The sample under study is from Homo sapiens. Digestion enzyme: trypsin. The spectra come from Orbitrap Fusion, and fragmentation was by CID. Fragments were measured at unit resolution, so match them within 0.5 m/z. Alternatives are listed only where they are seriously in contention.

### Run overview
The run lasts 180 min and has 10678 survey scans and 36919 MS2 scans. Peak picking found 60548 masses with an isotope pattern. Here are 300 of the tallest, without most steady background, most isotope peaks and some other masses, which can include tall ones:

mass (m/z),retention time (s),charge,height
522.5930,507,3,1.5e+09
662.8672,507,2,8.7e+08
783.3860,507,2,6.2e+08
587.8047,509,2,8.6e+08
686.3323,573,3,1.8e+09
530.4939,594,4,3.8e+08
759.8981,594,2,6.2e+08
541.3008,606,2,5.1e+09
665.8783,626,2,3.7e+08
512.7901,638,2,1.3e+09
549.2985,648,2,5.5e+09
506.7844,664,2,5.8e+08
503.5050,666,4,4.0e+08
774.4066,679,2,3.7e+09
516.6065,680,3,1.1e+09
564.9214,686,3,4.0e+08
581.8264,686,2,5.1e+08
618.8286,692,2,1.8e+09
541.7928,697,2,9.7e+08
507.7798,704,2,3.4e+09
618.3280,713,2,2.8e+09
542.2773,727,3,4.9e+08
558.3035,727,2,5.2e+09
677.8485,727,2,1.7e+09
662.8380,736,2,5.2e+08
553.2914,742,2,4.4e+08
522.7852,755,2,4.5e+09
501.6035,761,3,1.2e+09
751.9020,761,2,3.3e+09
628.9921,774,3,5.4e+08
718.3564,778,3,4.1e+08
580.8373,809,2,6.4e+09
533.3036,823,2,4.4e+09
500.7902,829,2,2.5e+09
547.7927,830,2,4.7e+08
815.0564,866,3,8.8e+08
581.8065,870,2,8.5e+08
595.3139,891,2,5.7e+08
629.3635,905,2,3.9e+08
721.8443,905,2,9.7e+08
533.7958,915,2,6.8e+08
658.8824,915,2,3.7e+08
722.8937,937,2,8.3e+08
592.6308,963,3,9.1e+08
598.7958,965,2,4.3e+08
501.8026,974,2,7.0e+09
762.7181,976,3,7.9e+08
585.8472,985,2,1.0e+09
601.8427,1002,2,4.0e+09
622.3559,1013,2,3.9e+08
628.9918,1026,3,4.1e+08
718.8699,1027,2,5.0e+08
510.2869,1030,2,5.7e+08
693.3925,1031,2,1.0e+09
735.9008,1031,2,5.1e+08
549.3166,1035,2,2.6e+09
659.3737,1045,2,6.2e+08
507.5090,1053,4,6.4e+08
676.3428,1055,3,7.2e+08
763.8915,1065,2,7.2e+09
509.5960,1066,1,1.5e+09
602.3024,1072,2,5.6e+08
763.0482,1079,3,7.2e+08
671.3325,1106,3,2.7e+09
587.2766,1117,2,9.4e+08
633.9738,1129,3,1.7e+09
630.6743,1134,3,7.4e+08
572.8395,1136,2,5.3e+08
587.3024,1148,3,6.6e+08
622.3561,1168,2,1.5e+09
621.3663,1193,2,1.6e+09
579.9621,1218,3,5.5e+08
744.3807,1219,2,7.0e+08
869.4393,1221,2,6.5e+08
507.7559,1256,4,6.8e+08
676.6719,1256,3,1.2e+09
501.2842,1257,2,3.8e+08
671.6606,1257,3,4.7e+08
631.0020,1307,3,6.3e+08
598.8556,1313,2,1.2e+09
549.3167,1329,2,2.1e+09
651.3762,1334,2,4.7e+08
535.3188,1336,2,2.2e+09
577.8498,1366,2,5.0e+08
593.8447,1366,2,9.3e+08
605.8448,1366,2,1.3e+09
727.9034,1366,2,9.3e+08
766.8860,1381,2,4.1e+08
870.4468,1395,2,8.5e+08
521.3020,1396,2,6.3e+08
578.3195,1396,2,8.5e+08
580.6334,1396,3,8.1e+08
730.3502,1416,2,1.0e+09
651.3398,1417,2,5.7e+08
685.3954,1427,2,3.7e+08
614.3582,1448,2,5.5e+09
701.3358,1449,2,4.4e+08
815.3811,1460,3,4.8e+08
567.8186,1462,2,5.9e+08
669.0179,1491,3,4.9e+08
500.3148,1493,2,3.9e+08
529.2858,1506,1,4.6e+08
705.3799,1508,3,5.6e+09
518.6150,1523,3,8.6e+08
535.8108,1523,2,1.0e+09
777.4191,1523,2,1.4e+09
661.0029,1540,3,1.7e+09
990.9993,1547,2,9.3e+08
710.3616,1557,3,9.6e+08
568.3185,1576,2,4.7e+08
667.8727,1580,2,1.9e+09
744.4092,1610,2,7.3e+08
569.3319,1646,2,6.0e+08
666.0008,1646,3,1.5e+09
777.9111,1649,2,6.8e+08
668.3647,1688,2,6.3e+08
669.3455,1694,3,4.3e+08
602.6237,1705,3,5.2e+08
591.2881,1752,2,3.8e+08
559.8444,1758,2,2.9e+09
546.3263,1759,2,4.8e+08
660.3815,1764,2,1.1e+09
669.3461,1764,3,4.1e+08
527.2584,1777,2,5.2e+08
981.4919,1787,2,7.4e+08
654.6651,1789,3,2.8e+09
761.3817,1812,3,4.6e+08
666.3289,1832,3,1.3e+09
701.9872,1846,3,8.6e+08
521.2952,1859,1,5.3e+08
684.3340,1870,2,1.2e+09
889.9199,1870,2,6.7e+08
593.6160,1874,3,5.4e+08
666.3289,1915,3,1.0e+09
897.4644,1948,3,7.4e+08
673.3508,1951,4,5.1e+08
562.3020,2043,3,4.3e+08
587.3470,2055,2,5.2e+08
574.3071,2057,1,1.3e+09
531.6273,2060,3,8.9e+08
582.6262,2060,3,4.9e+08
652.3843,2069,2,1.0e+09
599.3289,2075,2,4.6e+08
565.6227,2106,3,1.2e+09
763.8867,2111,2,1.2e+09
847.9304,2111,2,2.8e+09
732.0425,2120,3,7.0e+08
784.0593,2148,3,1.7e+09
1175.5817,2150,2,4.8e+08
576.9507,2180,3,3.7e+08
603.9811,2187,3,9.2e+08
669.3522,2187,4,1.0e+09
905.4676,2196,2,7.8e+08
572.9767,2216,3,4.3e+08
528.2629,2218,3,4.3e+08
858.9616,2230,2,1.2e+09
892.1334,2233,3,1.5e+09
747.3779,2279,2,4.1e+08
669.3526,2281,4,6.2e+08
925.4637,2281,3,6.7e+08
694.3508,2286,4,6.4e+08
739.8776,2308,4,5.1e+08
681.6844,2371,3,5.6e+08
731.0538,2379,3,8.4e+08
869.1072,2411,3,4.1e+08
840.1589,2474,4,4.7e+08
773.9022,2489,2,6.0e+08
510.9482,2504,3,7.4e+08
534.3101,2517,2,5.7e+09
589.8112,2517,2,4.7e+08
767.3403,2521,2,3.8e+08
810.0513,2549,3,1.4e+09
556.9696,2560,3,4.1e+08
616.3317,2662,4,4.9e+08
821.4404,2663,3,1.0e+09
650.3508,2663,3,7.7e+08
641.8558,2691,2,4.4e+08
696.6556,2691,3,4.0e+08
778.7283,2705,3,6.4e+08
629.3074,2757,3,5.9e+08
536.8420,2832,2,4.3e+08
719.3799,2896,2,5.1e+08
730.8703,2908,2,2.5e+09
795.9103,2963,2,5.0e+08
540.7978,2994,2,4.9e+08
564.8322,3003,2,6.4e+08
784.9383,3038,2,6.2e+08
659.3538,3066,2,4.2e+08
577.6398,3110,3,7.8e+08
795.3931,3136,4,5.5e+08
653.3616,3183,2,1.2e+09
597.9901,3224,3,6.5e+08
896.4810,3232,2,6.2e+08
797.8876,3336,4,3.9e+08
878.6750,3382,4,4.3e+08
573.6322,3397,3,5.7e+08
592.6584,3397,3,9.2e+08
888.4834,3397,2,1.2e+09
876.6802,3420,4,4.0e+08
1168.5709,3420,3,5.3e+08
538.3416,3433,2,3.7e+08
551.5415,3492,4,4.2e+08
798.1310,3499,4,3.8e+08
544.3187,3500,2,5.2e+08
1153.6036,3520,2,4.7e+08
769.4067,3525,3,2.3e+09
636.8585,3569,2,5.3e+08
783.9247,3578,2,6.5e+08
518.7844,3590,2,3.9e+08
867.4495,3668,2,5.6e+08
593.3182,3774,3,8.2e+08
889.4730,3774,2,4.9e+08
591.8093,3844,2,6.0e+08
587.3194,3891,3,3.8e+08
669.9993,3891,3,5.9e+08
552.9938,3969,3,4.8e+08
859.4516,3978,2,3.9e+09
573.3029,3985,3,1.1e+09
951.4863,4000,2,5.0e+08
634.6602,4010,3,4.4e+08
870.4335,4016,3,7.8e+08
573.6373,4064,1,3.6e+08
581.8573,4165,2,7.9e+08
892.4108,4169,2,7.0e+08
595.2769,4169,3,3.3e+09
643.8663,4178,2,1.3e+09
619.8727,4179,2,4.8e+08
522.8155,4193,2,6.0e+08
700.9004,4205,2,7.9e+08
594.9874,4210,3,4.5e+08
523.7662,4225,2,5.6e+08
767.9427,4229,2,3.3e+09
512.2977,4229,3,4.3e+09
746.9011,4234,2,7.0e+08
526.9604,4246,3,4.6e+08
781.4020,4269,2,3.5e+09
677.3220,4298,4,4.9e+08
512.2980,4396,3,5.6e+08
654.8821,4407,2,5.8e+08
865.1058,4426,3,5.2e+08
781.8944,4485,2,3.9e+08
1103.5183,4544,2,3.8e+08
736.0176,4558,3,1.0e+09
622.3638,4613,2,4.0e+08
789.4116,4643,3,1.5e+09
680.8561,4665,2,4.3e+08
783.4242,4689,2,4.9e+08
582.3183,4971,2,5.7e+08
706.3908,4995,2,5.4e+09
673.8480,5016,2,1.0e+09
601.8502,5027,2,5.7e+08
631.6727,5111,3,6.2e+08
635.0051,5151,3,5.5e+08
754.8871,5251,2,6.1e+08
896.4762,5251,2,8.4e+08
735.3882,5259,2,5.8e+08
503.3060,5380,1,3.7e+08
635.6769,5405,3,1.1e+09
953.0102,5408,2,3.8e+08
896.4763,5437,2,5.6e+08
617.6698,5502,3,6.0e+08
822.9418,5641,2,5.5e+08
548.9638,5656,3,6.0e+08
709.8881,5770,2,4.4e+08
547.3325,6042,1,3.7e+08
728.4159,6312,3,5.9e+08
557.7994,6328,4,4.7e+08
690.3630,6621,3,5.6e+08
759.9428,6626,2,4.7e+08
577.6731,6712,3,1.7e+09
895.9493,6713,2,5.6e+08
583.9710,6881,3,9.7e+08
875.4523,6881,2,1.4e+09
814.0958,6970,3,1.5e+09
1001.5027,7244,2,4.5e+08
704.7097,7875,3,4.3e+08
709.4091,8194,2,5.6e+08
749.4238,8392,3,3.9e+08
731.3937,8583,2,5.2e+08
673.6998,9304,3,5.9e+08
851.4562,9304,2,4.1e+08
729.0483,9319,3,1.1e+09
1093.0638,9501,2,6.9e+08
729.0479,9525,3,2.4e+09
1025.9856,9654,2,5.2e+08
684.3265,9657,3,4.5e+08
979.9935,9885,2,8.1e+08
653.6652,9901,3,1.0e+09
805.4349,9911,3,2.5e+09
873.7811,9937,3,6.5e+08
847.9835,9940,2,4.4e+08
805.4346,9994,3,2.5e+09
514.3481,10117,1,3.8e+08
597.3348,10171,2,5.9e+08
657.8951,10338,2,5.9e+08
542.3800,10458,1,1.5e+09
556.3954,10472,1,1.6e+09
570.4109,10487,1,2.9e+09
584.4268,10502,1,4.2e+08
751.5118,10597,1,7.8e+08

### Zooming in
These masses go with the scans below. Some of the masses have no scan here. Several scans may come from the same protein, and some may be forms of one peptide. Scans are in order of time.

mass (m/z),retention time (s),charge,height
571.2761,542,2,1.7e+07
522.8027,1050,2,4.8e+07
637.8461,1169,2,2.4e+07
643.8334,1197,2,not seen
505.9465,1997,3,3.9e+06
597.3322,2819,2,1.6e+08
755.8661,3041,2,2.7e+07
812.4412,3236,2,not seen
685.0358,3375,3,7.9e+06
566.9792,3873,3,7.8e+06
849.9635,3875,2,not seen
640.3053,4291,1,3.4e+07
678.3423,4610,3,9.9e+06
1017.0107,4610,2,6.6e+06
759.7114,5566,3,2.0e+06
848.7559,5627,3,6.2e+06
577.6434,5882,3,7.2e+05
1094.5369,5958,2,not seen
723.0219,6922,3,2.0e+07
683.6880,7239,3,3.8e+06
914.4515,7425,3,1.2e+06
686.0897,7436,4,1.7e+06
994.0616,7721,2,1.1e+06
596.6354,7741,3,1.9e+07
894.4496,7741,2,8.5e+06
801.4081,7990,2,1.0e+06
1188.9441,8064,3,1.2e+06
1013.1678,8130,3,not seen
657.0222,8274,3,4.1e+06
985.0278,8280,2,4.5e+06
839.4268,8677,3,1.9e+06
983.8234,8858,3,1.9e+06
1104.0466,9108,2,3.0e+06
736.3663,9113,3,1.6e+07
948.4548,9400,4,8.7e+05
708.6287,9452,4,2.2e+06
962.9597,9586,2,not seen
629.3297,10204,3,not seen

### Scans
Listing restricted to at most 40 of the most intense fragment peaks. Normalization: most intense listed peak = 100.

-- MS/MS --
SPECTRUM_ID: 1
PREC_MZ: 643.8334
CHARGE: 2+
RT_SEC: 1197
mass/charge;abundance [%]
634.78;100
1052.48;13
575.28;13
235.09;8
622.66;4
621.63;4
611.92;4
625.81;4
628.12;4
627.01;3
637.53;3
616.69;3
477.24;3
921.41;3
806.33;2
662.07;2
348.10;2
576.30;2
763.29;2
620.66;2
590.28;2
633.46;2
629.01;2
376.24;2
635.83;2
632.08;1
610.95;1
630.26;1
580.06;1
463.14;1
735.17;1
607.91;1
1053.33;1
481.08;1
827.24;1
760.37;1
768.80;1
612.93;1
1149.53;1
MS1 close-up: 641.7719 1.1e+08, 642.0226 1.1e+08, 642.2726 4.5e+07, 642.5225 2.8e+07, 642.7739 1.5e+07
Best candidate: HPMDTEVTK[TMT6plex]
Certainty: 0.99
Also possible: none found
Fragment matches: 235.09 is b2 | 348.10 is b3-H2O | 376.24 is y1 | 477.24 is y2 | 481.08 is b4 | 575.28 is y8++ | 634.78 is p-H2O++ | 806.33 is y5 | 921.41 is y6 | 1052.48 is y7 | 1053.33 is y7 M+1

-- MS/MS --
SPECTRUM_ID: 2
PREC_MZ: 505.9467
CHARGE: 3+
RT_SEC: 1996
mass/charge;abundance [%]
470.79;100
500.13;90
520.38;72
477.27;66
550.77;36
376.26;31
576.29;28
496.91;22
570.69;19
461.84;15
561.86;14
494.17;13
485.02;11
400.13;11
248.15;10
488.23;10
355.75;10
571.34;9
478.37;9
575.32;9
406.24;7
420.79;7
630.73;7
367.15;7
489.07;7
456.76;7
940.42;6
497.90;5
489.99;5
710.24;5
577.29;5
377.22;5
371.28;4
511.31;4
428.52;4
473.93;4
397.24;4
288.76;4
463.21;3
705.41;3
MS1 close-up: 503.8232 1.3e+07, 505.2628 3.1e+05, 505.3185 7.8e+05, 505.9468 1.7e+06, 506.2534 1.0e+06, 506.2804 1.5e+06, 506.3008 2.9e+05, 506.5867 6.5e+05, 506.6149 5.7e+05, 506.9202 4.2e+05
Relative to scan 1, this peptide measures about 229.17 Da heavier. Recurring here: that scan's y1, y2 and y8++. Moved by the same mass: scan 1's b4 to 710.24.
Best candidate: [TMT6plex]-HPMDTEVTK[TMT6plex]
Certainty: 0.99
Also possible: none found
Fragment matches: 288.76 is y3++ | 355.75 is b4++ | 367.15 is b1 | 376.26 is y1 | 377.22 is y1 M+1 | 397.24 is b5-H2O++ | 406.24 is b5++ | 470.79 is b6++ | 477.27 is y2 | 478.37 is y2 M+1 | 500.13 is p-H2O+++ | 511.31 is b7-H2O++ | 520.38 is b7++ | 561.86 is b8-H2O++ | 570.69 is b8++ | 575.32 is y8++ | 576.29 is y3 | 705.41 is y4 | 710.24 is b4 | 940.42 is b6

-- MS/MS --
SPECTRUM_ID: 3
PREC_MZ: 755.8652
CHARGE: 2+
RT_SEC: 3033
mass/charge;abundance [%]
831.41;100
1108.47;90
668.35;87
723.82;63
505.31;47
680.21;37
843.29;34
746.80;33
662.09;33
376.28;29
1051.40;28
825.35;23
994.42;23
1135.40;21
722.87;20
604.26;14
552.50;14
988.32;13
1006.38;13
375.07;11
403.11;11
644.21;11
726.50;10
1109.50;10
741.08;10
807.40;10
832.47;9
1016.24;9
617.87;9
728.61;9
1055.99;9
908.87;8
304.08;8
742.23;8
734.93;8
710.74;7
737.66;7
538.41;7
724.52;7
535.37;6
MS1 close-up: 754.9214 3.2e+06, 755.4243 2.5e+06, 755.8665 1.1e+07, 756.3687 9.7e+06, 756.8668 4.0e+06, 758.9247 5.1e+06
Best candidate: TSDVGGYYYEK[TMT6plex]
Certainty: 0.99
Also possible: none found
Fragment matches: 304.08 is b3 | 375.07 is a4 | 376.28 is y1 | 403.11 is b4 | 505.31 is y2 | 604.26 is y8++ | 662.09 is y9++ | 668.35 is y3 | 680.21 is b7 | 746.80 is p-H2O++ | 825.35 is b8-H2O | 831.41 is y4 | 832.47 is y4 M+1 | 843.29 is b8 | 988.32 is b9-H2O | 994.42 is y5 | 1006.38 is b9 | 1051.40 is y6 | 1108.47 is y7 | 1109.50 is y7 M+1 | 1135.40 is b10

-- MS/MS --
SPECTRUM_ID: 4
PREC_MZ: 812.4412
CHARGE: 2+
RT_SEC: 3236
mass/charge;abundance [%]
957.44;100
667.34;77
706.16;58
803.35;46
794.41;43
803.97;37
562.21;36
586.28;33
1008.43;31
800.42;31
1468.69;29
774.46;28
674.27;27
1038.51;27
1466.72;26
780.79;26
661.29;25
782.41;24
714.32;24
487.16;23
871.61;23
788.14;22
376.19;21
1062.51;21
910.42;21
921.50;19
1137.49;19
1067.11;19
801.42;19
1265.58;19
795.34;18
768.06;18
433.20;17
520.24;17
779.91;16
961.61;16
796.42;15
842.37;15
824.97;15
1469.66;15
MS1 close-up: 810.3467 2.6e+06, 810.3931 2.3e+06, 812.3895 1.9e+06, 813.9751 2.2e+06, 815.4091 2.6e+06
Best candidate: [TMT6plex]-EQVQQDFSGK[TMT6plex]
Certainty: 0.99
Also possible: none found
Fragment matches: 376.19 is y1 | 433.20 is y2 | 487.16 is b2 | 520.24 is y3 | 586.28 is b3 | 667.34 is y4 | 714.32 is b4 | 782.41 is y5 | 803.35 is p-H2O++ | 842.37 is b5 | 910.42 is y6 | 957.44 is b6 | 1038.51 is y7 | 1137.49 is y8 | 1265.58 is y9

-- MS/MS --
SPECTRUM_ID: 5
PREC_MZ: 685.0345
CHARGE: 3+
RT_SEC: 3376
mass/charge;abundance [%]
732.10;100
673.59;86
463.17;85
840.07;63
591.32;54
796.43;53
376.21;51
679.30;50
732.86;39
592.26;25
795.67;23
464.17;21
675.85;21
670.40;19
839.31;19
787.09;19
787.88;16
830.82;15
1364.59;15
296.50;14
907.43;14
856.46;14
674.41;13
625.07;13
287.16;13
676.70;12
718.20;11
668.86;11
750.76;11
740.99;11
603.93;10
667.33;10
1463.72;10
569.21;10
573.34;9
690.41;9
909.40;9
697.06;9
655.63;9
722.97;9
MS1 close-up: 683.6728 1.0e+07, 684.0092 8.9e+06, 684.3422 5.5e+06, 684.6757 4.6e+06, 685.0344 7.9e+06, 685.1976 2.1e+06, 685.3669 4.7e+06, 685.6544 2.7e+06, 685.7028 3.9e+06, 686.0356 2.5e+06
Best candidate: SAALLLQNDHNADVQSK[TMT6plex]
Certainty: 0.90
Also possible: none found
Fragment matches: 296.50 is y3++ | 376.21 is y1 | 463.17 is y2 | 464.17 is y2 M+1 | 569.21 is b6 | 573.34 is y3-H2O | 591.32 is y3 | 592.26 is y3 M+1 | 625.07 is b12++ | 690.41 is y4 | 722.97 is b14-H2O++ | 732.10 is b14++ | 787.09 is b15-H2O++ | 795.67 is b15++ | 830.82 is b16-NH3++ or b16-H2O++ | 839.31 is b16++

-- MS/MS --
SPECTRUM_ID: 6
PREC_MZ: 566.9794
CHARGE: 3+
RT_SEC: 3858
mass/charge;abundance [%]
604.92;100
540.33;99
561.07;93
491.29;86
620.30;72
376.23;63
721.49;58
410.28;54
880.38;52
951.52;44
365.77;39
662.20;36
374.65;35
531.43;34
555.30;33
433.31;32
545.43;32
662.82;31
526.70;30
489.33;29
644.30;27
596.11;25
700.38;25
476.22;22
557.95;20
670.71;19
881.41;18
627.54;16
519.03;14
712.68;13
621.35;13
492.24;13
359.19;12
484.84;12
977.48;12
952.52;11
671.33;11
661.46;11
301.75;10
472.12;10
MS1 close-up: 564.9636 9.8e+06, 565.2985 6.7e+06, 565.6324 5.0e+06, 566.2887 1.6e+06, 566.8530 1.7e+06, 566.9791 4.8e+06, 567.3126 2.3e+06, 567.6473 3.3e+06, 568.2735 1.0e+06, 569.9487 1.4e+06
Best candidate: SGLTSLHLAAQEDK[TMT6plex]
Certainty: 0.99
Also possible: none found
Fragment matches: 359.19 is b4 | 374.65 is y4++ | 376.23 is y1 | 410.28 is y5++ | 476.22 is b10++ | 491.29 is y2 | 492.24 is y2 M+1 | 519.03 is y12+++ | 531.43 is b11-H2O++ | 540.33 is b11++ | 561.07 is p-H2O+++ | 604.92 is b12++ | 620.30 is y3 | 621.35 is y3 M+1 | 627.54 is y9++ | 662.20 is b13++ | 670.71 is y10++ | 721.49 is y11++ | 880.38 is b9 | 881.41 is b9 M+1 | 951.52 is b10 | 952.52 is b10 M+1

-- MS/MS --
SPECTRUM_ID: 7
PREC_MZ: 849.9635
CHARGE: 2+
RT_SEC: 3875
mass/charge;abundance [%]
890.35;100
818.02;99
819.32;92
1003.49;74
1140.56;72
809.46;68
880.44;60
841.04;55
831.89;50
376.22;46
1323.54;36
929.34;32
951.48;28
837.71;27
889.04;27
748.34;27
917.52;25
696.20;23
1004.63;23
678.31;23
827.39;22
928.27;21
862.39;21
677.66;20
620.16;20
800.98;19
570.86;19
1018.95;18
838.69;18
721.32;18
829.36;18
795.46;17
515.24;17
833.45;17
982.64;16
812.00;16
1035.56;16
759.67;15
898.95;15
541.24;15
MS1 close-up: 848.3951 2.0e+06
Same neutral mass as scan 6, in a different charge state and at about the same time. Shared peaks include scan 6's b9, b10, y1, y3 and y11++.
Best candidate: SGLTSLHLAAQEDK[TMT6plex]
Certainty: 0.99
Also possible: none found
Fragment matches: 376.22 is y1 | 541.24 is b6-H2O | 570.86 is y8++ | 620.16 is y3 | 678.31 is b7-H2O | 696.20 is b7 | 721.32 is y11++ | 748.34 is y4 | 809.46 is b8 | 819.32 is y5 | 841.04 is p-H2O++ | 862.39 is b9-H2O | 880.44 is b9 | 890.35 is y6 | 951.48 is b10 | 1003.49 is y7 | 1004.63 is y7 M+1 | 1140.56 is y8 | 1323.54 is b13

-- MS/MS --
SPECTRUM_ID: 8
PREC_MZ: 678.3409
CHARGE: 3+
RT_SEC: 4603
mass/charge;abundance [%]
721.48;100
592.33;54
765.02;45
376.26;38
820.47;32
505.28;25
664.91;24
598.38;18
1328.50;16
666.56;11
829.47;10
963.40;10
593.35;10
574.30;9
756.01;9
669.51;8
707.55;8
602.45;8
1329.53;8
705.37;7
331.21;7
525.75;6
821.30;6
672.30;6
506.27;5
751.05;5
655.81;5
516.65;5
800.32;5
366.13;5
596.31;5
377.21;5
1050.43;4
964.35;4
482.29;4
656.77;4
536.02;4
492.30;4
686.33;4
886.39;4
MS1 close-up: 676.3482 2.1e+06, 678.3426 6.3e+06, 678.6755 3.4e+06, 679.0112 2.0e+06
Best candidate: [TMT6plex]-TPEEGGYSYDISEK[TMT6plex]
Certainty: 0.99
Also possible: none found
Fragment matches: 331.21 is b1 | 376.26 is y1 | 377.21 is y1 M+1 | 482.29 is b7++ | 492.30 is y6++ | 505.28 is y2 | 506.27 is y2 M+1 | 516.65 is b8-H2O++ | 525.75 is b8++ | 536.02 is y7++ | 574.30 is y3-H2O | 592.33 is y3 | 593.35 is y3 M+1 | 598.38 is b9-H2O++ | 655.81 is b10-H2O++ | 664.91 is b10++ | 672.30 is p-H2O+++ | 686.33 is b4 | 705.37 is y4 | 721.48 is b11++ | 756.01 is b12-H2O++ | 765.02 is b12++ | 800.32 is b6 | 820.47 is y5 | 821.30 is y5 M+1 | 829.47 is b13++ | 963.40 is b7 | 964.35 is b7 M+1 | 1050.43 is b8 | 1328.50 is b10 | 1329.53 is b10 M+1

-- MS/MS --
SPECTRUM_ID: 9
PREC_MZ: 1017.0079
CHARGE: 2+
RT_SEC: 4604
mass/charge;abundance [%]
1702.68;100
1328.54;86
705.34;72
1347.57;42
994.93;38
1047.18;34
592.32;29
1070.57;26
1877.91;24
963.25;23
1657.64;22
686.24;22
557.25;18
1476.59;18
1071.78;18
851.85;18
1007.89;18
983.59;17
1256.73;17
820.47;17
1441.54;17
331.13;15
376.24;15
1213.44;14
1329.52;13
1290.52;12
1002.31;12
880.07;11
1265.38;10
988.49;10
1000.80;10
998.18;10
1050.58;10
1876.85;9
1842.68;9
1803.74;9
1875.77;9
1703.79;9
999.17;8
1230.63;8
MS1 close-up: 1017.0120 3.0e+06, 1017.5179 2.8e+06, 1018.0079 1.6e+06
Same neutral mass as scan 8, at another charge and at about the same time. Recurring here: that scan's b1, b4, b7, b10, y1, y3, y4 and y5.
Best candidate: [TMT6plex]-TPEEGGYSYDISEK[TMT6plex]
Certainty: 0.99
Also possible: none found
Fragment matches: 331.13 is b1 | 376.24 is y1 | 557.25 is b3 | 592.32 is y3 | 686.24 is b4 | 705.34 is y4 | 820.47 is y5 | 851.85 is y13++ | 963.25 is b7 | 983.59 is y6 | 1007.89 is p-H2O++ | 1070.57 is y7 | 1213.44 is b9 | 1290.52 is y9 | 1328.54 is b10 | 1347.57 is y10 | 1441.54 is b11 | 1476.59 is y11 | 1657.64 is b13 | 1702.68 is y13 | 1703.79 is y13 M+1

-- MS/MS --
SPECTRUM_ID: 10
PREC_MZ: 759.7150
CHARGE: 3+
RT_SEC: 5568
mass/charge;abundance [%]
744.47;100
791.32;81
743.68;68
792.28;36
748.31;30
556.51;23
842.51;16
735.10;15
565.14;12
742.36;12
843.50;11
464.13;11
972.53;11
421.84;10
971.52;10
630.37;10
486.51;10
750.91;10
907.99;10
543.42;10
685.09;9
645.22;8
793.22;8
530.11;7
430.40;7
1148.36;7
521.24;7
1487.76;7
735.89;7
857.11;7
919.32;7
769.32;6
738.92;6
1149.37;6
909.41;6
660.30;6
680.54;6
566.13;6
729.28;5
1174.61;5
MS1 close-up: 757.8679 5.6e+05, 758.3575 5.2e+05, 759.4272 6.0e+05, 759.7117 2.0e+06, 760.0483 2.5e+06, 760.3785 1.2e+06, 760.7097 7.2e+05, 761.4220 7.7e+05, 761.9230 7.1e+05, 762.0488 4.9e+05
Best candidate: [TMT6plex]-TSLVIVESADNQPETC[Carbamidomethyl]ER
Certainty: 0.99
Also possible: none found
Fragment matches: 421.84 is b6++ | 464.13 is y3 | 486.51 is b7++ | 556.51 is b9-H2O++ | 565.14 is y4 | 566.13 is y4 M+1 | 630.37 is b4 | 645.22 is y11-NH3++ or y11-H2O++ | 735.10 is b12-H2O++ | 743.68 is b12++ | 791.32 is y6 | 792.28 is y6 M+1 | 842.51 is b6 | 843.50 is b6 M+1 | 857.11 is b14++ | 919.32 is y7 | 971.52 is b7 | 1148.36 is y9 | 1149.37 is y9 M+1

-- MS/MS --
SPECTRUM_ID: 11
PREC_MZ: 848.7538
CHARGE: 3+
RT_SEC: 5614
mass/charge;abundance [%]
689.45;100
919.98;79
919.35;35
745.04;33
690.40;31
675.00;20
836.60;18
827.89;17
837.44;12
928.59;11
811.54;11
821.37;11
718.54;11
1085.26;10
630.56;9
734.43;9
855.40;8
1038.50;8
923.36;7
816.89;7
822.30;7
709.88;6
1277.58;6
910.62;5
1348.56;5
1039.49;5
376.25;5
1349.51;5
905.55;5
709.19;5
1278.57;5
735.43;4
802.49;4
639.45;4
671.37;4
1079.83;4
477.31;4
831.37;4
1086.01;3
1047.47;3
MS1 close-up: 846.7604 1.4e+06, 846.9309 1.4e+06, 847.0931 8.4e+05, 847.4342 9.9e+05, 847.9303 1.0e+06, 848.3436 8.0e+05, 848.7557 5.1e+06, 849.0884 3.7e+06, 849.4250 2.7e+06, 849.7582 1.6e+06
Best candidate: [TMT6plex]-QFTQSPETEASADSFPDTK[TMT6plex]
Certainty: 0.99
Also possible: none found
Fragment matches: 376.25 is y1 | 630.56 is b9-H2O++ | 639.45 is b9++ | 671.37 is y4-H2O | 675.00 is b10++ | 689.45 is y4 | 690.40 is y4 M+1 | 718.54 is b11++ | 734.43 is b4 | 735.43 is b4 M+1 | 745.04 is b12-H2O++ | 802.49 is b13-H2O++ | 811.54 is b13++ | 821.37 is b5 | 822.30 is b5 M+1 | 836.60 is y5 | 837.44 is y5 M+1 | 905.55 is y6-H2O | 919.35 is b15-H2O++ | 923.36 is y6 | 928.59 is b15++ | 1038.50 is y7 | 1039.49 is y7 M+1 | 1047.47 is b7 | 1085.26 is b18++ or y18-H2O++ | 1277.58 is b9 | 1278.57 is b9 M+1 | 1348.56 is b10 | 1349.51 is b10 M+1

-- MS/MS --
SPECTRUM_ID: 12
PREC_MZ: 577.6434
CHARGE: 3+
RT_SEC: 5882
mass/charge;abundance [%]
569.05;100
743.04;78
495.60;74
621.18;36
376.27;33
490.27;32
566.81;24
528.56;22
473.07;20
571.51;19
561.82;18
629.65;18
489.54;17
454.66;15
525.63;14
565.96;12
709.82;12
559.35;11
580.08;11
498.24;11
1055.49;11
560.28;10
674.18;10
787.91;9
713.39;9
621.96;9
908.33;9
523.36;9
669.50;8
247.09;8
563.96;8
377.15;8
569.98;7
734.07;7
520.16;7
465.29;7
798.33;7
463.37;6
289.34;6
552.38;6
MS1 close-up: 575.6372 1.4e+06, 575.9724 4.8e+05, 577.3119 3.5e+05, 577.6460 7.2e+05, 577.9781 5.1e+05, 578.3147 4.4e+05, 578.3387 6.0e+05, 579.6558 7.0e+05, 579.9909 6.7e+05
Best candidate: VFPPDEIEQVSNK[TMT6plex]
Certainty: 0.99
Also possible: none found
Fragment matches: 247.09 is b2 | 289.34 is y3++ | 376.27 is y1 | 377.15 is y1 M+1 | 490.27 is y2 | 528.56 is b9++ | 559.35 is y3-H2O | 569.05 is b10-H2O++ | 621.18 is b11++ | 669.50 is b12-H2O++ | 734.07 is y11-H2O++ | 743.04 is y11++ | 798.33 is b7 | 1055.49 is b9

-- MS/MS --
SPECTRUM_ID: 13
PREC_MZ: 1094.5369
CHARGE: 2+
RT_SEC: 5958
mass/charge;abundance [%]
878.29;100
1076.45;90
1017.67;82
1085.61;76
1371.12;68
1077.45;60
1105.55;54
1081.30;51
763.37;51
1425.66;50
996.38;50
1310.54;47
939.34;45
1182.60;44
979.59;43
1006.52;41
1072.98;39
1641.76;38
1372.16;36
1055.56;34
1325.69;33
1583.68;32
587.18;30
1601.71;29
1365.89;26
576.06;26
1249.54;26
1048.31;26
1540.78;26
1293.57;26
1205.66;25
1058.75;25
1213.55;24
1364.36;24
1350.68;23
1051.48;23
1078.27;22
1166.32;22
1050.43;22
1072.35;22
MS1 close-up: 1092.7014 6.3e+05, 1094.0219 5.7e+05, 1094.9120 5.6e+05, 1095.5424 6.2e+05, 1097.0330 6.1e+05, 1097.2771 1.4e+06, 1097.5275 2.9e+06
Best candidate: [TMT6plex]-FGLTDDQVSGPPSAPAEDR
Certainty: 0.99
Also possible: none found
Fragment matches: 587.18 is y5 | 763.37 is b5 | 878.29 is b6 | 939.34 is y9 | 996.38 is y10 | 1006.52 is b7 | 1085.61 is p-H2O++ | 1105.55 is b8 | 1182.60 is y12 | 1249.54 is b10 | 1293.57 is y13-NH3 | 1310.54 is y13 | 1425.66 is y14 | 1540.78 is y15 | 1583.68 is b14-H2O | 1601.71 is b14 | 1641.76 is y16

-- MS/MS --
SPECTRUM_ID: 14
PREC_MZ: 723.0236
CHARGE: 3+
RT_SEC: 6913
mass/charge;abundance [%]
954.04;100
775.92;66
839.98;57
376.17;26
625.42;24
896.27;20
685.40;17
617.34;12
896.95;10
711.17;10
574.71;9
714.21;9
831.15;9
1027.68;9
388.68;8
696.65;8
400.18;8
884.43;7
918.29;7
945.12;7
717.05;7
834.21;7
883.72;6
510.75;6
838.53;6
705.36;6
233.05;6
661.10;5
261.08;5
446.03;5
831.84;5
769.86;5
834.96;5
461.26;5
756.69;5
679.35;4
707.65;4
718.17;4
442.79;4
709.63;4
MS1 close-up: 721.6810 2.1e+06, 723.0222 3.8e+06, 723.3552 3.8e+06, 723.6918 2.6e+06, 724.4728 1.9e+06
Best candidate: IFDLQDWTQEDERDK[TMT6plex]
Certainty: 0.99
Also possible: none found
Fragment matches: 233.05 is a2 | 261.08 is b2 | 376.17 is y1 or b3 | 388.68 is y4++ | 461.26 is a4 | 574.71 is y7++ or b9++ | 617.34 is b5 | 625.42 is y8++ | 685.40 is y14+++ | 714.21 is b6-H2O | 717.05 is p-H2O+++ | 775.92 is y10++ | 831.15 is y11-H2O++ or y11-NH3++ | 839.98 is y11++ | 896.27 is b14++ or y12++ | 918.29 is b7 | 954.04 is y13++ | 1027.68 is y14++

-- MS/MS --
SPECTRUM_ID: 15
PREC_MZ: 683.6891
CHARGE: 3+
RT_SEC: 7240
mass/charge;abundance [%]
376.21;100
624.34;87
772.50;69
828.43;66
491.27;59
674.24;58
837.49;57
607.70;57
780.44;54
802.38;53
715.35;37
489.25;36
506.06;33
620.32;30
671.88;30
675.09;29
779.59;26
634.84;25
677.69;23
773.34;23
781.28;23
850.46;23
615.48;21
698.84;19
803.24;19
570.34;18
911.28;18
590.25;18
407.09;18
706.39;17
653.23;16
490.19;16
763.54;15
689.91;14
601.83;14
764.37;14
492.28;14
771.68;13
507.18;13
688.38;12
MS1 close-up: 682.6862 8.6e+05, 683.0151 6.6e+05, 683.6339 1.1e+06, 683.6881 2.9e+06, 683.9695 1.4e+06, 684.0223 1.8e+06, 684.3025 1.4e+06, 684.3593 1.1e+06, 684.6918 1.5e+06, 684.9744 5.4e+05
Best candidate: FEVQGLQPNGEEMTLK[TMT6plex]
Certainty: 0.99
Also possible: none found
Fragment matches: 376.21 is y1 | 489.25 is y2 | 590.25 is y3 | 624.34 is y9++ | 674.24 is b6 | 675.09 is b6 M+1 | 677.69 is p-H2O+++ | 688.38 is y10++ | 802.38 is b7 | 803.24 is b7 M+1 | 828.43 is b15-H2O++ or y13-H2O++ | 837.49 is b15++ or y13++ | 850.46 is y5

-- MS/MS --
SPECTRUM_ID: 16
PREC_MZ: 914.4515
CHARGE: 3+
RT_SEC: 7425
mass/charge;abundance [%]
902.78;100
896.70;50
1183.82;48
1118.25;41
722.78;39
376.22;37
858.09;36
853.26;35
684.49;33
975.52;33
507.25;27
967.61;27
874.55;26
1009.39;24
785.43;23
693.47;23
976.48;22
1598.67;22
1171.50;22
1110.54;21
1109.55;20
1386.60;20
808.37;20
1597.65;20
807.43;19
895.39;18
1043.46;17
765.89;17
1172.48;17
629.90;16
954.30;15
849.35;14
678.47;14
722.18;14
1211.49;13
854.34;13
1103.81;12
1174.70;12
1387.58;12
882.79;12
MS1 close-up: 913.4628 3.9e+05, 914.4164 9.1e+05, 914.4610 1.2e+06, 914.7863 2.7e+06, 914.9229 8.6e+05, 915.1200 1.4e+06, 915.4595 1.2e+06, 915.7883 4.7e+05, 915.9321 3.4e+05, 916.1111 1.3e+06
Best candidate: [TMT6plex]-IAELEEEQSQGSTTNSDWMK[TMT6plex]
Certainty: 0.99
Also possible: none found
Fragment matches: 376.22 is y1 | 507.25 is y2 | 629.90 is b9++ | 678.47 is y10++ | 693.47 is y3 | 722.78 is b11++ | 765.89 is b12++ | 785.43 is b5 | 807.43 is b13-H2O++ | 808.37 is y4 | 858.09 is b14-H2O++ | 895.39 is y5 | 967.61 is b16++ | 1009.39 is y6 | 1043.46 is b7 or y16++ | 1110.54 is y7 | 1118.25 is b18++ | 1171.50 is b8 | 1172.48 is b8 M+1 | 1174.70 is b19-H2O++ | 1183.82 is b19++ | 1211.49 is y8 | 1386.60 is b10 | 1387.58 is b10 M+1

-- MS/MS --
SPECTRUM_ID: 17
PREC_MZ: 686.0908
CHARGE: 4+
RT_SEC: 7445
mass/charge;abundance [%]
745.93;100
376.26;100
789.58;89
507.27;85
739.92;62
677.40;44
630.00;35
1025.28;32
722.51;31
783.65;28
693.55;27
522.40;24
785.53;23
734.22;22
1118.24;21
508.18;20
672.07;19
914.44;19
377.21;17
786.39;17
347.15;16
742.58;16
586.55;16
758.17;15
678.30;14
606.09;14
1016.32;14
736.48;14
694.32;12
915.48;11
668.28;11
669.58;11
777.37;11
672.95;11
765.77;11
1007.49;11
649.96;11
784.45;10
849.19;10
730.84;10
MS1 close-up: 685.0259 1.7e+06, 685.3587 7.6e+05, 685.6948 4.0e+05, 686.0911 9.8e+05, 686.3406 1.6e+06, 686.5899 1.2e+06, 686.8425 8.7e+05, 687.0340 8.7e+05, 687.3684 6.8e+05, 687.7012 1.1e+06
The same neutral mass as scan 16, at another charge and at about the same time. The peaks in common include that scan's b5, b9++, b11++, b12++, b18++, y1 and y2.
Best candidate: [TMT6plex]-IAELEEEQSQGSTTNSDWMK[TMT6plex]
Certainty: 0.90
Also possible: none found
Fragment matches: 347.15 is y3++ | 376.26 is y1 | 377.21 is y1 M+1 | 507.27 is y2 | 508.18 is y2 M+1 | 522.40 is b7++ | 630.00 is b9++ | 649.96 is y9++ | 722.51 is b11++ | 742.58 is y11++ | 765.77 is b12++ | 785.53 is b5 | 914.44 is b6 or y14++ | 1025.28 is b17++ | 1118.24 is b18++

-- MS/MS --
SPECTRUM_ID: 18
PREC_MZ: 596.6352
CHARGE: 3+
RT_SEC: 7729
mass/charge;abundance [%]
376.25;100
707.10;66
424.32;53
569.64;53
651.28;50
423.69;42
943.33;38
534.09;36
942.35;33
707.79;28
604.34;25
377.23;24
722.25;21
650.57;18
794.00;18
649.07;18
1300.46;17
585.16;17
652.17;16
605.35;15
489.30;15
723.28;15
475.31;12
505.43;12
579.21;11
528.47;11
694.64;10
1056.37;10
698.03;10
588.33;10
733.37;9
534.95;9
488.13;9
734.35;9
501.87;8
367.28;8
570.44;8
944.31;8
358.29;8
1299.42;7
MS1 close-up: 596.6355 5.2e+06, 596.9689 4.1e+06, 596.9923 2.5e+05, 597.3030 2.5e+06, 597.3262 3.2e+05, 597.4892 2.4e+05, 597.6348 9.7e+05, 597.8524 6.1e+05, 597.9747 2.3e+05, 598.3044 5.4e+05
Best candidate: SDPTSYAGYIEDLK[TMT6plex]
Certainty: 0.99
Also possible: none found
Fragment matches: 358.29 is y1-H2O or y4-H2O++ | 367.28 is y4++ | 376.25 is y1 | 377.23 is y1 M+1 | 423.69 is y5++ | 488.13 is b5 | 489.30 is y2 | 505.43 is y6++ | 528.47 is b10++ | 534.09 is y7++ | 569.64 is y8++ | 604.34 is y3 | 650.57 is b12++ or y9++ | 694.64 is y10++ | 698.03 is b13-H2O++ | 707.10 is b13++ | 722.25 is b7 | 733.37 is y4 | 942.35 is b9 | 1299.42 is b12

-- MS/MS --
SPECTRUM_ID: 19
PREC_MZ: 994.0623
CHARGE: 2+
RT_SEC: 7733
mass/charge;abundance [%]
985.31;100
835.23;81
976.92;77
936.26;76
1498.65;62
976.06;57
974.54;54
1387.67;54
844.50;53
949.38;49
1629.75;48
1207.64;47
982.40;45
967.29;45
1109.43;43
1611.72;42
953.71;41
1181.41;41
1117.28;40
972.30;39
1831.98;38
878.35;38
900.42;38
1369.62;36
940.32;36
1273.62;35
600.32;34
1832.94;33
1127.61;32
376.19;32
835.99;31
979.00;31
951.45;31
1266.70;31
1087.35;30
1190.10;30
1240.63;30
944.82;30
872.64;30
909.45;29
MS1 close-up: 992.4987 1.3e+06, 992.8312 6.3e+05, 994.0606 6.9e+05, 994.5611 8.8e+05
Best candidate: [TMT6plex]-QLENGEINIEELK[TMT6plex]
Certainty: 0.99
Also possible: none found
Fragment matches: 376.19 is y1 | 600.32 is b3 | 900.42 is b6 | 974.54 is y6 | 985.31 is p-H2O++ | 1127.61 is b8 | 1240.63 is b9 | 1273.62 is y9 | 1369.62 is b10 | 1387.67 is y10 | 1498.65 is b11 | 1611.72 is b12 | 1629.75 is y12

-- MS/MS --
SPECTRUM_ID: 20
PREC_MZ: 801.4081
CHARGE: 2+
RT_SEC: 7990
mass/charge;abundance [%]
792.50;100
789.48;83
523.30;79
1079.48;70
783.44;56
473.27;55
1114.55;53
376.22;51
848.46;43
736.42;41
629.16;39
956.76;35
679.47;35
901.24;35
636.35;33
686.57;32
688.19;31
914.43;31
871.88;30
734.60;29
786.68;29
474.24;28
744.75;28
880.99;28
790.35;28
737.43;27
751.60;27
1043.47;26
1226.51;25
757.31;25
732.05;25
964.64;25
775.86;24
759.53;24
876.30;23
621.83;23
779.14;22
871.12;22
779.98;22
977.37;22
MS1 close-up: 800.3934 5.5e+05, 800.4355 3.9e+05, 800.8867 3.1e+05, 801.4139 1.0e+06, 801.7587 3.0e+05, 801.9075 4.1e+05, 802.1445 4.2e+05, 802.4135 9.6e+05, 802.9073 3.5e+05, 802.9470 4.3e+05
Best candidate: DPQFAEDYIFK[TMT6plex]
Certainty: 0.99
Also possible: none found
Fragment matches: 376.22 is y1 | 523.30 is y2 | 636.35 is y3 | 688.19 is b6 | 792.50 is p-H2O++ | 914.43 is y5 | 1043.47 is y6 | 1079.48 is b9 | 1114.55 is y7 | 1226.51 is b10

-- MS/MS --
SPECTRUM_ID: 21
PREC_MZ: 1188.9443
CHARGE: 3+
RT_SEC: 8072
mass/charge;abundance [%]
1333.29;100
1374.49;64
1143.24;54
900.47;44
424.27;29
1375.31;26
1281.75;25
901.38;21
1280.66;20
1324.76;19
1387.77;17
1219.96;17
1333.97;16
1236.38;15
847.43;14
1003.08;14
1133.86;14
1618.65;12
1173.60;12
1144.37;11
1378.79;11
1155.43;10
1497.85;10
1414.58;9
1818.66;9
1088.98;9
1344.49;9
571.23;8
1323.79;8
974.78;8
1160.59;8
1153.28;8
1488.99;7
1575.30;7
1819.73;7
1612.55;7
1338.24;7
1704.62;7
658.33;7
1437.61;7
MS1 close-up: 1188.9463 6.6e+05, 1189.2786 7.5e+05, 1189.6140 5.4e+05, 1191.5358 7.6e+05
Best candidate: [TMT6plex]-LLDSLEPPGEPGPSTNIPEN[Deamidated]DTVDGREEK[TMT6plex]
Certainty: 0.30
Also possible: [TMT6plex]-LLDSLEPPGEPGPSTN[Deamidated]IPENDTVDGREEK[TMT6plex] (0.05)
Fragment matches (best match): 424.27 is y5++ | 571.23 is b3 | 658.33 is b4 | 847.43 is y5 | 900.47 is b6 | 901.38 is b6 M+1 | 1143.24 is y19++ | 1236.38 is y21++ | 1280.66 is b10 | 1333.29 is y23++ | 1497.85 is y26++ | 1618.65 is y12

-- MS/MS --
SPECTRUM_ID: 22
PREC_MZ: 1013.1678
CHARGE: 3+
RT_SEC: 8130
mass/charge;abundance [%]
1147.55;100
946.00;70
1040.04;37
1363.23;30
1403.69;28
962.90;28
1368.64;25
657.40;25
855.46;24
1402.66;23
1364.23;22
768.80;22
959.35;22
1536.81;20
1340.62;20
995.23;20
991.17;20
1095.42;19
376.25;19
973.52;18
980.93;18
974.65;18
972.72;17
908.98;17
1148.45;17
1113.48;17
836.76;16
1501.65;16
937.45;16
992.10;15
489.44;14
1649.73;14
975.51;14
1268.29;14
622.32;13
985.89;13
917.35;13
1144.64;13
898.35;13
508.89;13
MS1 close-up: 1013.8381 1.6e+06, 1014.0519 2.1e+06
Best candidate: [TMT6plex]-EEIMVQGMPQEPVNIEEGDGYSK[TMT6plex]
Certainty: 0.90
Also possible: none found
Fragment matches: 376.25 is y1 | 508.89 is b7++ | 768.80 is y12++ | 855.46 is y6 | 937.45 is y15-NH3++ or y15-H2O++ | 946.00 is y15++ | 959.35 is b6 | 962.90 is b15++ | 1040.04 is y17++ | 1113.48 is y8 | 1144.64 is y19-H2O++ | 1147.55 is b8 | 1148.45 is b8 M+1 | 1340.62 is y10 | 1501.65 is b11 | 1536.81 is y12

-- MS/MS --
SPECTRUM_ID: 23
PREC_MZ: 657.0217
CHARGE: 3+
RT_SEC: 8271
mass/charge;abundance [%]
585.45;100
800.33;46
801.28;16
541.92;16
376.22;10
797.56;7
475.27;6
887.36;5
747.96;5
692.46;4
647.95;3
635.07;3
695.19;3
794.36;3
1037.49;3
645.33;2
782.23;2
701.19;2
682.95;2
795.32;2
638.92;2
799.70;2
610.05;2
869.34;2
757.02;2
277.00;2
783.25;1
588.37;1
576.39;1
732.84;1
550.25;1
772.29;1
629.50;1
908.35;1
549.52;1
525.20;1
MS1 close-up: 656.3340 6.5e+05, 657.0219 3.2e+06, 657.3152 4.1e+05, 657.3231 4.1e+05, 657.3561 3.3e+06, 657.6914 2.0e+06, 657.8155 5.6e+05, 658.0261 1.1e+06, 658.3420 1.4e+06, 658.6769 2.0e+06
Best candidate: VEEVEDVSPGPWGLVK[TMT6plex]
Certainty: 0.99
Also possible: none found
Fragment matches: 376.22 is y1 | 475.27 is y2 | 541.92 is y8++ | 585.45 is y9++ | 635.07 is y10++ | 645.33 is y4 | 692.46 is y11++ | 701.19 is b6 | 782.23 is b7-H2O | 783.25 is b7-H2O M+1 | 800.33 is b7 | 801.28 is b7 M+1 | 887.36 is b8

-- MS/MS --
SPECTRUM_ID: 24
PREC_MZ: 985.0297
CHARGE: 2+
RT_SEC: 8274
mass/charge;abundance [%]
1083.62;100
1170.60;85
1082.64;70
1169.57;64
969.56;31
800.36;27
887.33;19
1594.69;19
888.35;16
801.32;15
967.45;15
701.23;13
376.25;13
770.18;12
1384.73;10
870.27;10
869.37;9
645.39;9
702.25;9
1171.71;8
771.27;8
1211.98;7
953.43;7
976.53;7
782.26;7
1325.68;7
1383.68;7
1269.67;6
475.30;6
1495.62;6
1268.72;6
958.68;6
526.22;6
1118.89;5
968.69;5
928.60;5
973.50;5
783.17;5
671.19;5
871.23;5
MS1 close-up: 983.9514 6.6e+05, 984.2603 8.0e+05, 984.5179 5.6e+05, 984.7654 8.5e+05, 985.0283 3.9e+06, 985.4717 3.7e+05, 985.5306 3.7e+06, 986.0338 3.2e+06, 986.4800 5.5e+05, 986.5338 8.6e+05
Same neutral mass as scan 23, at another charge and at about the same time. The peaks in common include scan 23's b6, b7, b8, y1, y2 and y4.
Best candidate: VEEVEDVSPGPWGLVK[TMT6plex]
Certainty: 0.99
Also possible: none found
Fragment matches: 376.25 is y1 | 475.30 is y2 | 645.39 is y4 | 701.23 is b6 | 782.26 is b7-H2O | 800.36 is b7 | 801.32 is b7 M+1 | 869.37 is b8-H2O | 887.33 is b8 | 928.60 is y6 | 967.45 is y7-H2O | 1082.64 is y8 | 1169.57 is y9 | 1268.72 is y10 | 1383.68 is y11 | 1495.62 is y12-NH3

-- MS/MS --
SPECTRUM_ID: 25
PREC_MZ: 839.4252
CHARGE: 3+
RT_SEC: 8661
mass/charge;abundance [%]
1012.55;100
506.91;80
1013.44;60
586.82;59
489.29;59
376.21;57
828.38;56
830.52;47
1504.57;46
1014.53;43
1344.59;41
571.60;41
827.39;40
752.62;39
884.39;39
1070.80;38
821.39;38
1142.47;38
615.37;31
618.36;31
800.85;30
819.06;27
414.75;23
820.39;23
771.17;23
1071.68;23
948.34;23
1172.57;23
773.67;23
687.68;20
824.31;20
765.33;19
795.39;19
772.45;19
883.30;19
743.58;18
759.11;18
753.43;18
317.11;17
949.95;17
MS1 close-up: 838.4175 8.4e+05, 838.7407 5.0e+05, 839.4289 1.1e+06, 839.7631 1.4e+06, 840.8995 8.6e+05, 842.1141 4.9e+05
Best candidate: [TMT6plex]-SPPEMLEESDC[Carbamidomethyl]PSPLELK[TMT6plex]
Certainty: 0.99
Also possible: none found
Fragment matches: 317.11 is b1 | 376.21 is y1 | 414.75 is y5++ | 489.29 is y2 | 506.91 is y7++ | 586.82 is y8++ | 615.37 is b9++ | 618.36 is y3 | 687.68 is y10++ | 752.62 is y11++ or b11++ | 828.38 is y5 | 884.39 is b6 | 949.95 is b15++ | 1012.55 is y7 | 1070.80 is b17++ | 1142.47 is b8 | 1172.57 is y8 | 1344.59 is b10 | 1504.57 is b11

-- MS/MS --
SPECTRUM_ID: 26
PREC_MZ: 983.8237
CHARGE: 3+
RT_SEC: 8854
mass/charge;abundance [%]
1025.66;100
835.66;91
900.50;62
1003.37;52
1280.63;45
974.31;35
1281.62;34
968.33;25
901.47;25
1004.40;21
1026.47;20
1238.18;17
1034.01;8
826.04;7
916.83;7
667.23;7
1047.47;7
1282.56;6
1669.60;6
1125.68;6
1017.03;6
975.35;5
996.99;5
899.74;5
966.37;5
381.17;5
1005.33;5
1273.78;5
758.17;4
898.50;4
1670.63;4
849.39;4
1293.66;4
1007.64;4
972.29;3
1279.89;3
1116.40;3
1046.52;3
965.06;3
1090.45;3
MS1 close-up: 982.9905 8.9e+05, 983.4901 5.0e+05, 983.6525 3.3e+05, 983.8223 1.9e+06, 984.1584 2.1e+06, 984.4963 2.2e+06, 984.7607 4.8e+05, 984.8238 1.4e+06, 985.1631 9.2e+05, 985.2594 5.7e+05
Best candidate: [TMT6plex]-LLDSLEPPGEPGPSTNIPEN[Deamidated]DTVDGR
Certainty: 0.75
Also possible: none found
Fragment matches: 835.66 is y16++ | 899.74 is y17++ | 900.50 is b6 | 901.47 is b6 M+1 | 965.06 is b17-H2O++ | 968.33 is y19-H2O++ or y19-NH3++ | 974.31 is b17++ | 1003.37 is y9 | 1004.40 is y9 M+1 | 1025.66 is y20++ | 1090.45 is y21++ | 1116.40 is y10 | 1280.63 is b10 | 1281.62 is b10 M+1 | 1669.60 is y16 | 1670.63 is y16 M+1

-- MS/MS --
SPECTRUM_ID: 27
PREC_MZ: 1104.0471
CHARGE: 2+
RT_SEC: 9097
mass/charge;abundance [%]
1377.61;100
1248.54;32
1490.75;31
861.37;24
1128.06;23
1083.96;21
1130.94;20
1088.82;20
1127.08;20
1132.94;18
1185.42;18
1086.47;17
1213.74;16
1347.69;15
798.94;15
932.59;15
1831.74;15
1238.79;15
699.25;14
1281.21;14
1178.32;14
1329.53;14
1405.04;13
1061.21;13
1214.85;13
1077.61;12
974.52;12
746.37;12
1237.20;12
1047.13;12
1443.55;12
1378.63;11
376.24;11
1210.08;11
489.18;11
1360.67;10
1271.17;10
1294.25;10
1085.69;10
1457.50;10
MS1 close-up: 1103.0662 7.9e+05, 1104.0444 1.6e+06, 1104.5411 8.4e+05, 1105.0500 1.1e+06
Best candidate: SWDTNLIEC[Carbamidomethyl]NLDQELK[TMT6plex]
Certainty: 0.99
Also possible: none found
Fragment matches: 376.24 is y1 | 489.18 is y2 | 699.25 is b6-H2O | 746.37 is y4 | 861.37 is y5 | 974.52 is y6 | 1248.54 is y8 | 1329.53 is b11-NH3 | 1360.67 is y9-NH3 | 1377.61 is y9 | 1378.63 is y9 M+1 | 1443.55 is b12-H2O | 1490.75 is y10 | 1831.74 is b15

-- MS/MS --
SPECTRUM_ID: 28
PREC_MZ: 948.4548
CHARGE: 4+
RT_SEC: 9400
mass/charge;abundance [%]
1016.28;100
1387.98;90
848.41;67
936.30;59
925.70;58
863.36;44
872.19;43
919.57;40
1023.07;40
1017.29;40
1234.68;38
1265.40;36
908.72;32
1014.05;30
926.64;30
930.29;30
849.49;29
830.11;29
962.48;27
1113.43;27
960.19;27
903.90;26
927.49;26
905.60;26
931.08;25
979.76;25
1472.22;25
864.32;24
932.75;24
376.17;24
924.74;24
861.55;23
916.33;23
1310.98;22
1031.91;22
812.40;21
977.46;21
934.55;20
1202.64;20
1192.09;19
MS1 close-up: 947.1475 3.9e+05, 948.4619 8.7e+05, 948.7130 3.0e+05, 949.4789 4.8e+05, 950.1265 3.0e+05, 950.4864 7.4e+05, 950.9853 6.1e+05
Best candidate: [TMT6plex]-TMPTSTPAPPSAEYESSVSEDFLSSVDEENK[TMT6plex] at M+1
Certainty: 0.60
Also possible: none found
Fragment matches: 376.17 is y1 | 848.41 is b6 | 849.49 is b6 M+1 | 863.36 is y5 | 864.32 is y5 M+1 | 962.48 is y6 | 1023.07 is b18-H2O++ | 1031.91 is b18++ | 1113.43 is b9 | 1202.64 is y19-H2O++ | 1387.98 is y23++

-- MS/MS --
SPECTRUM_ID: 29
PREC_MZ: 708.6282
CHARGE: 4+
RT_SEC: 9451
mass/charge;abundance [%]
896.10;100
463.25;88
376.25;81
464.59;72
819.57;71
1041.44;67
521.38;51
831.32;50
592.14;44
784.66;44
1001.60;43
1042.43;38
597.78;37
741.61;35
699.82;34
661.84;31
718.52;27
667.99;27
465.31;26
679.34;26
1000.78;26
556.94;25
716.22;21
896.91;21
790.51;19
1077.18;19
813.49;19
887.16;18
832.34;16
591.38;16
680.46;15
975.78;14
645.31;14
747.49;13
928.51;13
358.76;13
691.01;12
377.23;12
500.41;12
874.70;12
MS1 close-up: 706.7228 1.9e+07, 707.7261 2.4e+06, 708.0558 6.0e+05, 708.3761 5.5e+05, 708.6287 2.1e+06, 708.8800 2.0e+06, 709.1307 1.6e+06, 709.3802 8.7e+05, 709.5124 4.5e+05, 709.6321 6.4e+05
Best candidate: [TMT6plex]-EGATGADPLPLETSAESLALSESK[TMT6plex]
Certainty: 0.90
Also possible: none found
Fragment matches: 358.76 is b6++ | 376.25 is y1 | 377.23 is y1 M+1 | 463.25 is y2 | 592.14 is y3 | 645.31 is b5 | 679.34 is y4 | 680.46 is y4 M+1 | 691.01 is b12++ | 716.22 is b6 | 741.61 is b13++ | 784.66 is b14++ | 831.32 is b7 | 832.34 is b7 M+1 | 896.10 is y15++ | 928.51 is b17++ or b8 | 1041.44 is b9 | 1042.43 is b9 M+1 | 1077.18 is b20++

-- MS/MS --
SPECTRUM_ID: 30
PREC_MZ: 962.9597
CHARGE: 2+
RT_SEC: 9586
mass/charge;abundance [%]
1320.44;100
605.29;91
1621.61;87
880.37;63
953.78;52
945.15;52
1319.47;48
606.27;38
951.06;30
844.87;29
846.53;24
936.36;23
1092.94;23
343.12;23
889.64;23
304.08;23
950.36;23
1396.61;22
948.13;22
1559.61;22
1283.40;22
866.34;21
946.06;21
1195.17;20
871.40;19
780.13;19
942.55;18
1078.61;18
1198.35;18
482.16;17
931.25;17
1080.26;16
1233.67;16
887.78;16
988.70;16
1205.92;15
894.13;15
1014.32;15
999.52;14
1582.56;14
Best candidate: not identified

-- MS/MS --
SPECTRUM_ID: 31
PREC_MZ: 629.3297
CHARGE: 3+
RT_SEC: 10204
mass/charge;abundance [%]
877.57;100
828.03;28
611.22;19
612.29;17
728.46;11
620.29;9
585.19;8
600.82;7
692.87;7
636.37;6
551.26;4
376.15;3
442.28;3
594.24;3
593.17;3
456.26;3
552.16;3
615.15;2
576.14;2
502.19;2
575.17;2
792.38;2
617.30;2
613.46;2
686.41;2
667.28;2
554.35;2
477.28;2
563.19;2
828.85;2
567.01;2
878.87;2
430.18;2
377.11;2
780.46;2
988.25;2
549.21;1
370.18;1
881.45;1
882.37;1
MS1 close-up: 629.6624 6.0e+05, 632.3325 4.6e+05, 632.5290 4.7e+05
Best candidate: [TMT6plex]-NEEDAAELVALAQAVN
Certainty: 0.90
Also possible: none found
Fragment matches: 456.26 is b2-NH3 | 502.19 is y5 | 551.26 is b8++ | 585.19 is b3-NH3 | 600.82 is b9++ | 615.15 is y6 | 636.37 is b10++ | 692.87 is b11++ | 728.46 is b12++ | 828.03 is b14++ | 877.57 is b15++

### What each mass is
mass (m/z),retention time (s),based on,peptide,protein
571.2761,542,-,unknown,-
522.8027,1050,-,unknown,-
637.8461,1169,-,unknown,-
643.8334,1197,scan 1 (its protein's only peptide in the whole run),HPMDTEVTK[TMT6plex],AP2A2 (rests on one peptide)
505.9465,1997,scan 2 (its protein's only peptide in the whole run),[TMT6plex]-HPMDTEVTK[TMT6plex],AP2A2 (rests on one peptide)
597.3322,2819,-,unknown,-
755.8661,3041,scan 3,TSDVGGYYYEK[TMT6plex],MAP1B
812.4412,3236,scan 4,[TMT6plex]-EQVQQDFSGK[TMT6plex],ANK2
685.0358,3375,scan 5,SAALLLQNDHNADVQSK[TMT6plex],ANK2
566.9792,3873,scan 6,SGLTSLHLAAQEDK[TMT6plex],ANK2
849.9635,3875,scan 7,SGLTSLHLAAQEDK[TMT6plex],ANK2
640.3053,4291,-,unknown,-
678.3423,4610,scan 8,[TMT6plex]-TPEEGGYSYDISEK[TMT6plex],MAP1B
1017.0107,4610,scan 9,[TMT6plex]-TPEEGGYSYDISEK[TMT6plex],MAP1B
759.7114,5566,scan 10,[TMT6plex]-TSLVIVESADNQPETC[Carbamidomethyl]ER,ANK2
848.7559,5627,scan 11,[TMT6plex]-QFTQSPETEASADSFPDTK[TMT6plex],SYNM
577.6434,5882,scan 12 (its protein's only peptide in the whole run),VFPPDEIEQVSNK[TMT6plex],MTCH1 (rests on one peptide)
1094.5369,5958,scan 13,[TMT6plex]-FGLTDDQVSGPPSAPAEDR,TFG
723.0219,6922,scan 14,IFDLQDWTQEDERDK[TMT6plex],SUCLA2
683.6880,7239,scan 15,FEVQGLQPNGEEMTLK[TMT6plex],UBA1
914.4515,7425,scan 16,[TMT6plex]-IAELEEEQSQGSTTNSDWMK[TMT6plex],MAP1B
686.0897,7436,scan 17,[TMT6plex]-IAELEEEQSQGSTTNSDWMK[TMT6plex],MAP1B
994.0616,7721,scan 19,[TMT6plex]-QLENGEINIEELK[TMT6plex],PDE1B
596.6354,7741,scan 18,SDPTSYAGYIEDLK[TMT6plex],ATP1B3
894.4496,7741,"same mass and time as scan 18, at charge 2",SDPTSYAGYIEDLK[TMT6plex],ATP1B3
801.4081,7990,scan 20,DPQFAEDYIFK[TMT6plex],XRN2
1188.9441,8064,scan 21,[TMT6plex]-LLDSLEPPGEPGPSTNIPEN[Deamidated]DTVDGREEK[TMT6plex] (only a guess),"TFG, if the peptide is right"
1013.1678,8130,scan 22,[TMT6plex]-EEIMVQGMPQEPVNIEEGDGYSK[TMT6plex],ANK2
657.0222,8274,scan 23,VEEVEDVSPGPWGLVK[TMT6plex],SYNM
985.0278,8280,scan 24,VEEVEDVSPGPWGLVK[TMT6plex],SYNM
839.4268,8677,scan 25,[TMT6plex]-SPPEMLEESDC[Carbamidomethyl]PSPLELK[TMT6plex],PDE1B
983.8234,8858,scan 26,[TMT6plex]-LLDSLEPPGEPGPSTNIPEN[Deamidated]DTVDGR (uncertain),"TFG, if the peptide is right"
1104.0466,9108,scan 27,SWDTNLIEC[Carbamidomethyl]NLDQELK[TMT6plex],MAP1B
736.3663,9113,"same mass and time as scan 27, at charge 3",SWDTNLIEC[Carbamidomethyl]NLDQELK[TMT6plex],MAP1B
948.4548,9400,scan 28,[TMT6plex]-TMPTSTPAPPSAEYESSVSEDFLSSVDEENK[TMT6plex] at M+1 (uncertain),"ANK2, if the peptide is right"
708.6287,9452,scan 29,[TMT6plex]-EGATGADPLPLETSAESLALSESK[TMT6plex],ANK2
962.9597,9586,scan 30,unknown,-
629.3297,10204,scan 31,[TMT6plex]-NEEDAAELVALAQAVN,UBA1

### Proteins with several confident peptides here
- Scans 3, 8, 9, 16, 17 and 27: 4 peptides of Microtubule-associated protein 1B (MAP1B, P46821). These scans cover residues 65-80, 328-347, 1898-1908 and 1949-1962 of its 2468 residues.
- Scans 4, 5, 6, 7, 10, 22 and 29: 6 peptides of Ankyrin-2 (ANK2, Q01484). These scans cover residues 207-223, 694-707, 3149-3172, 3747-3756, 3844-3861 and 3916-3938 of its 3957 residues. Scan 28 may belong here too.
- Scans 11, 23 and 24: 2 peptides of Synemin (SYNM, O15061). These scans cover residues 649-667 and 770-785 of its 1565 residues.
- Scans 15 and 31: 2 peptides of Ubiquitin-like modifier-activating enzyme 1 (UBA1, P22314). These scans cover residues 351-366 and 958-973 of its 1058 residues.
- Scans 19 and 25: 2 peptides of Dual specificity calcium/calmodulin-dependent 3',5'-cyclic nucleotide phosphodiesterase 1B (PDE1B, Q01064). These scans cover residues 7-24 and 45-57 of its 536 residues.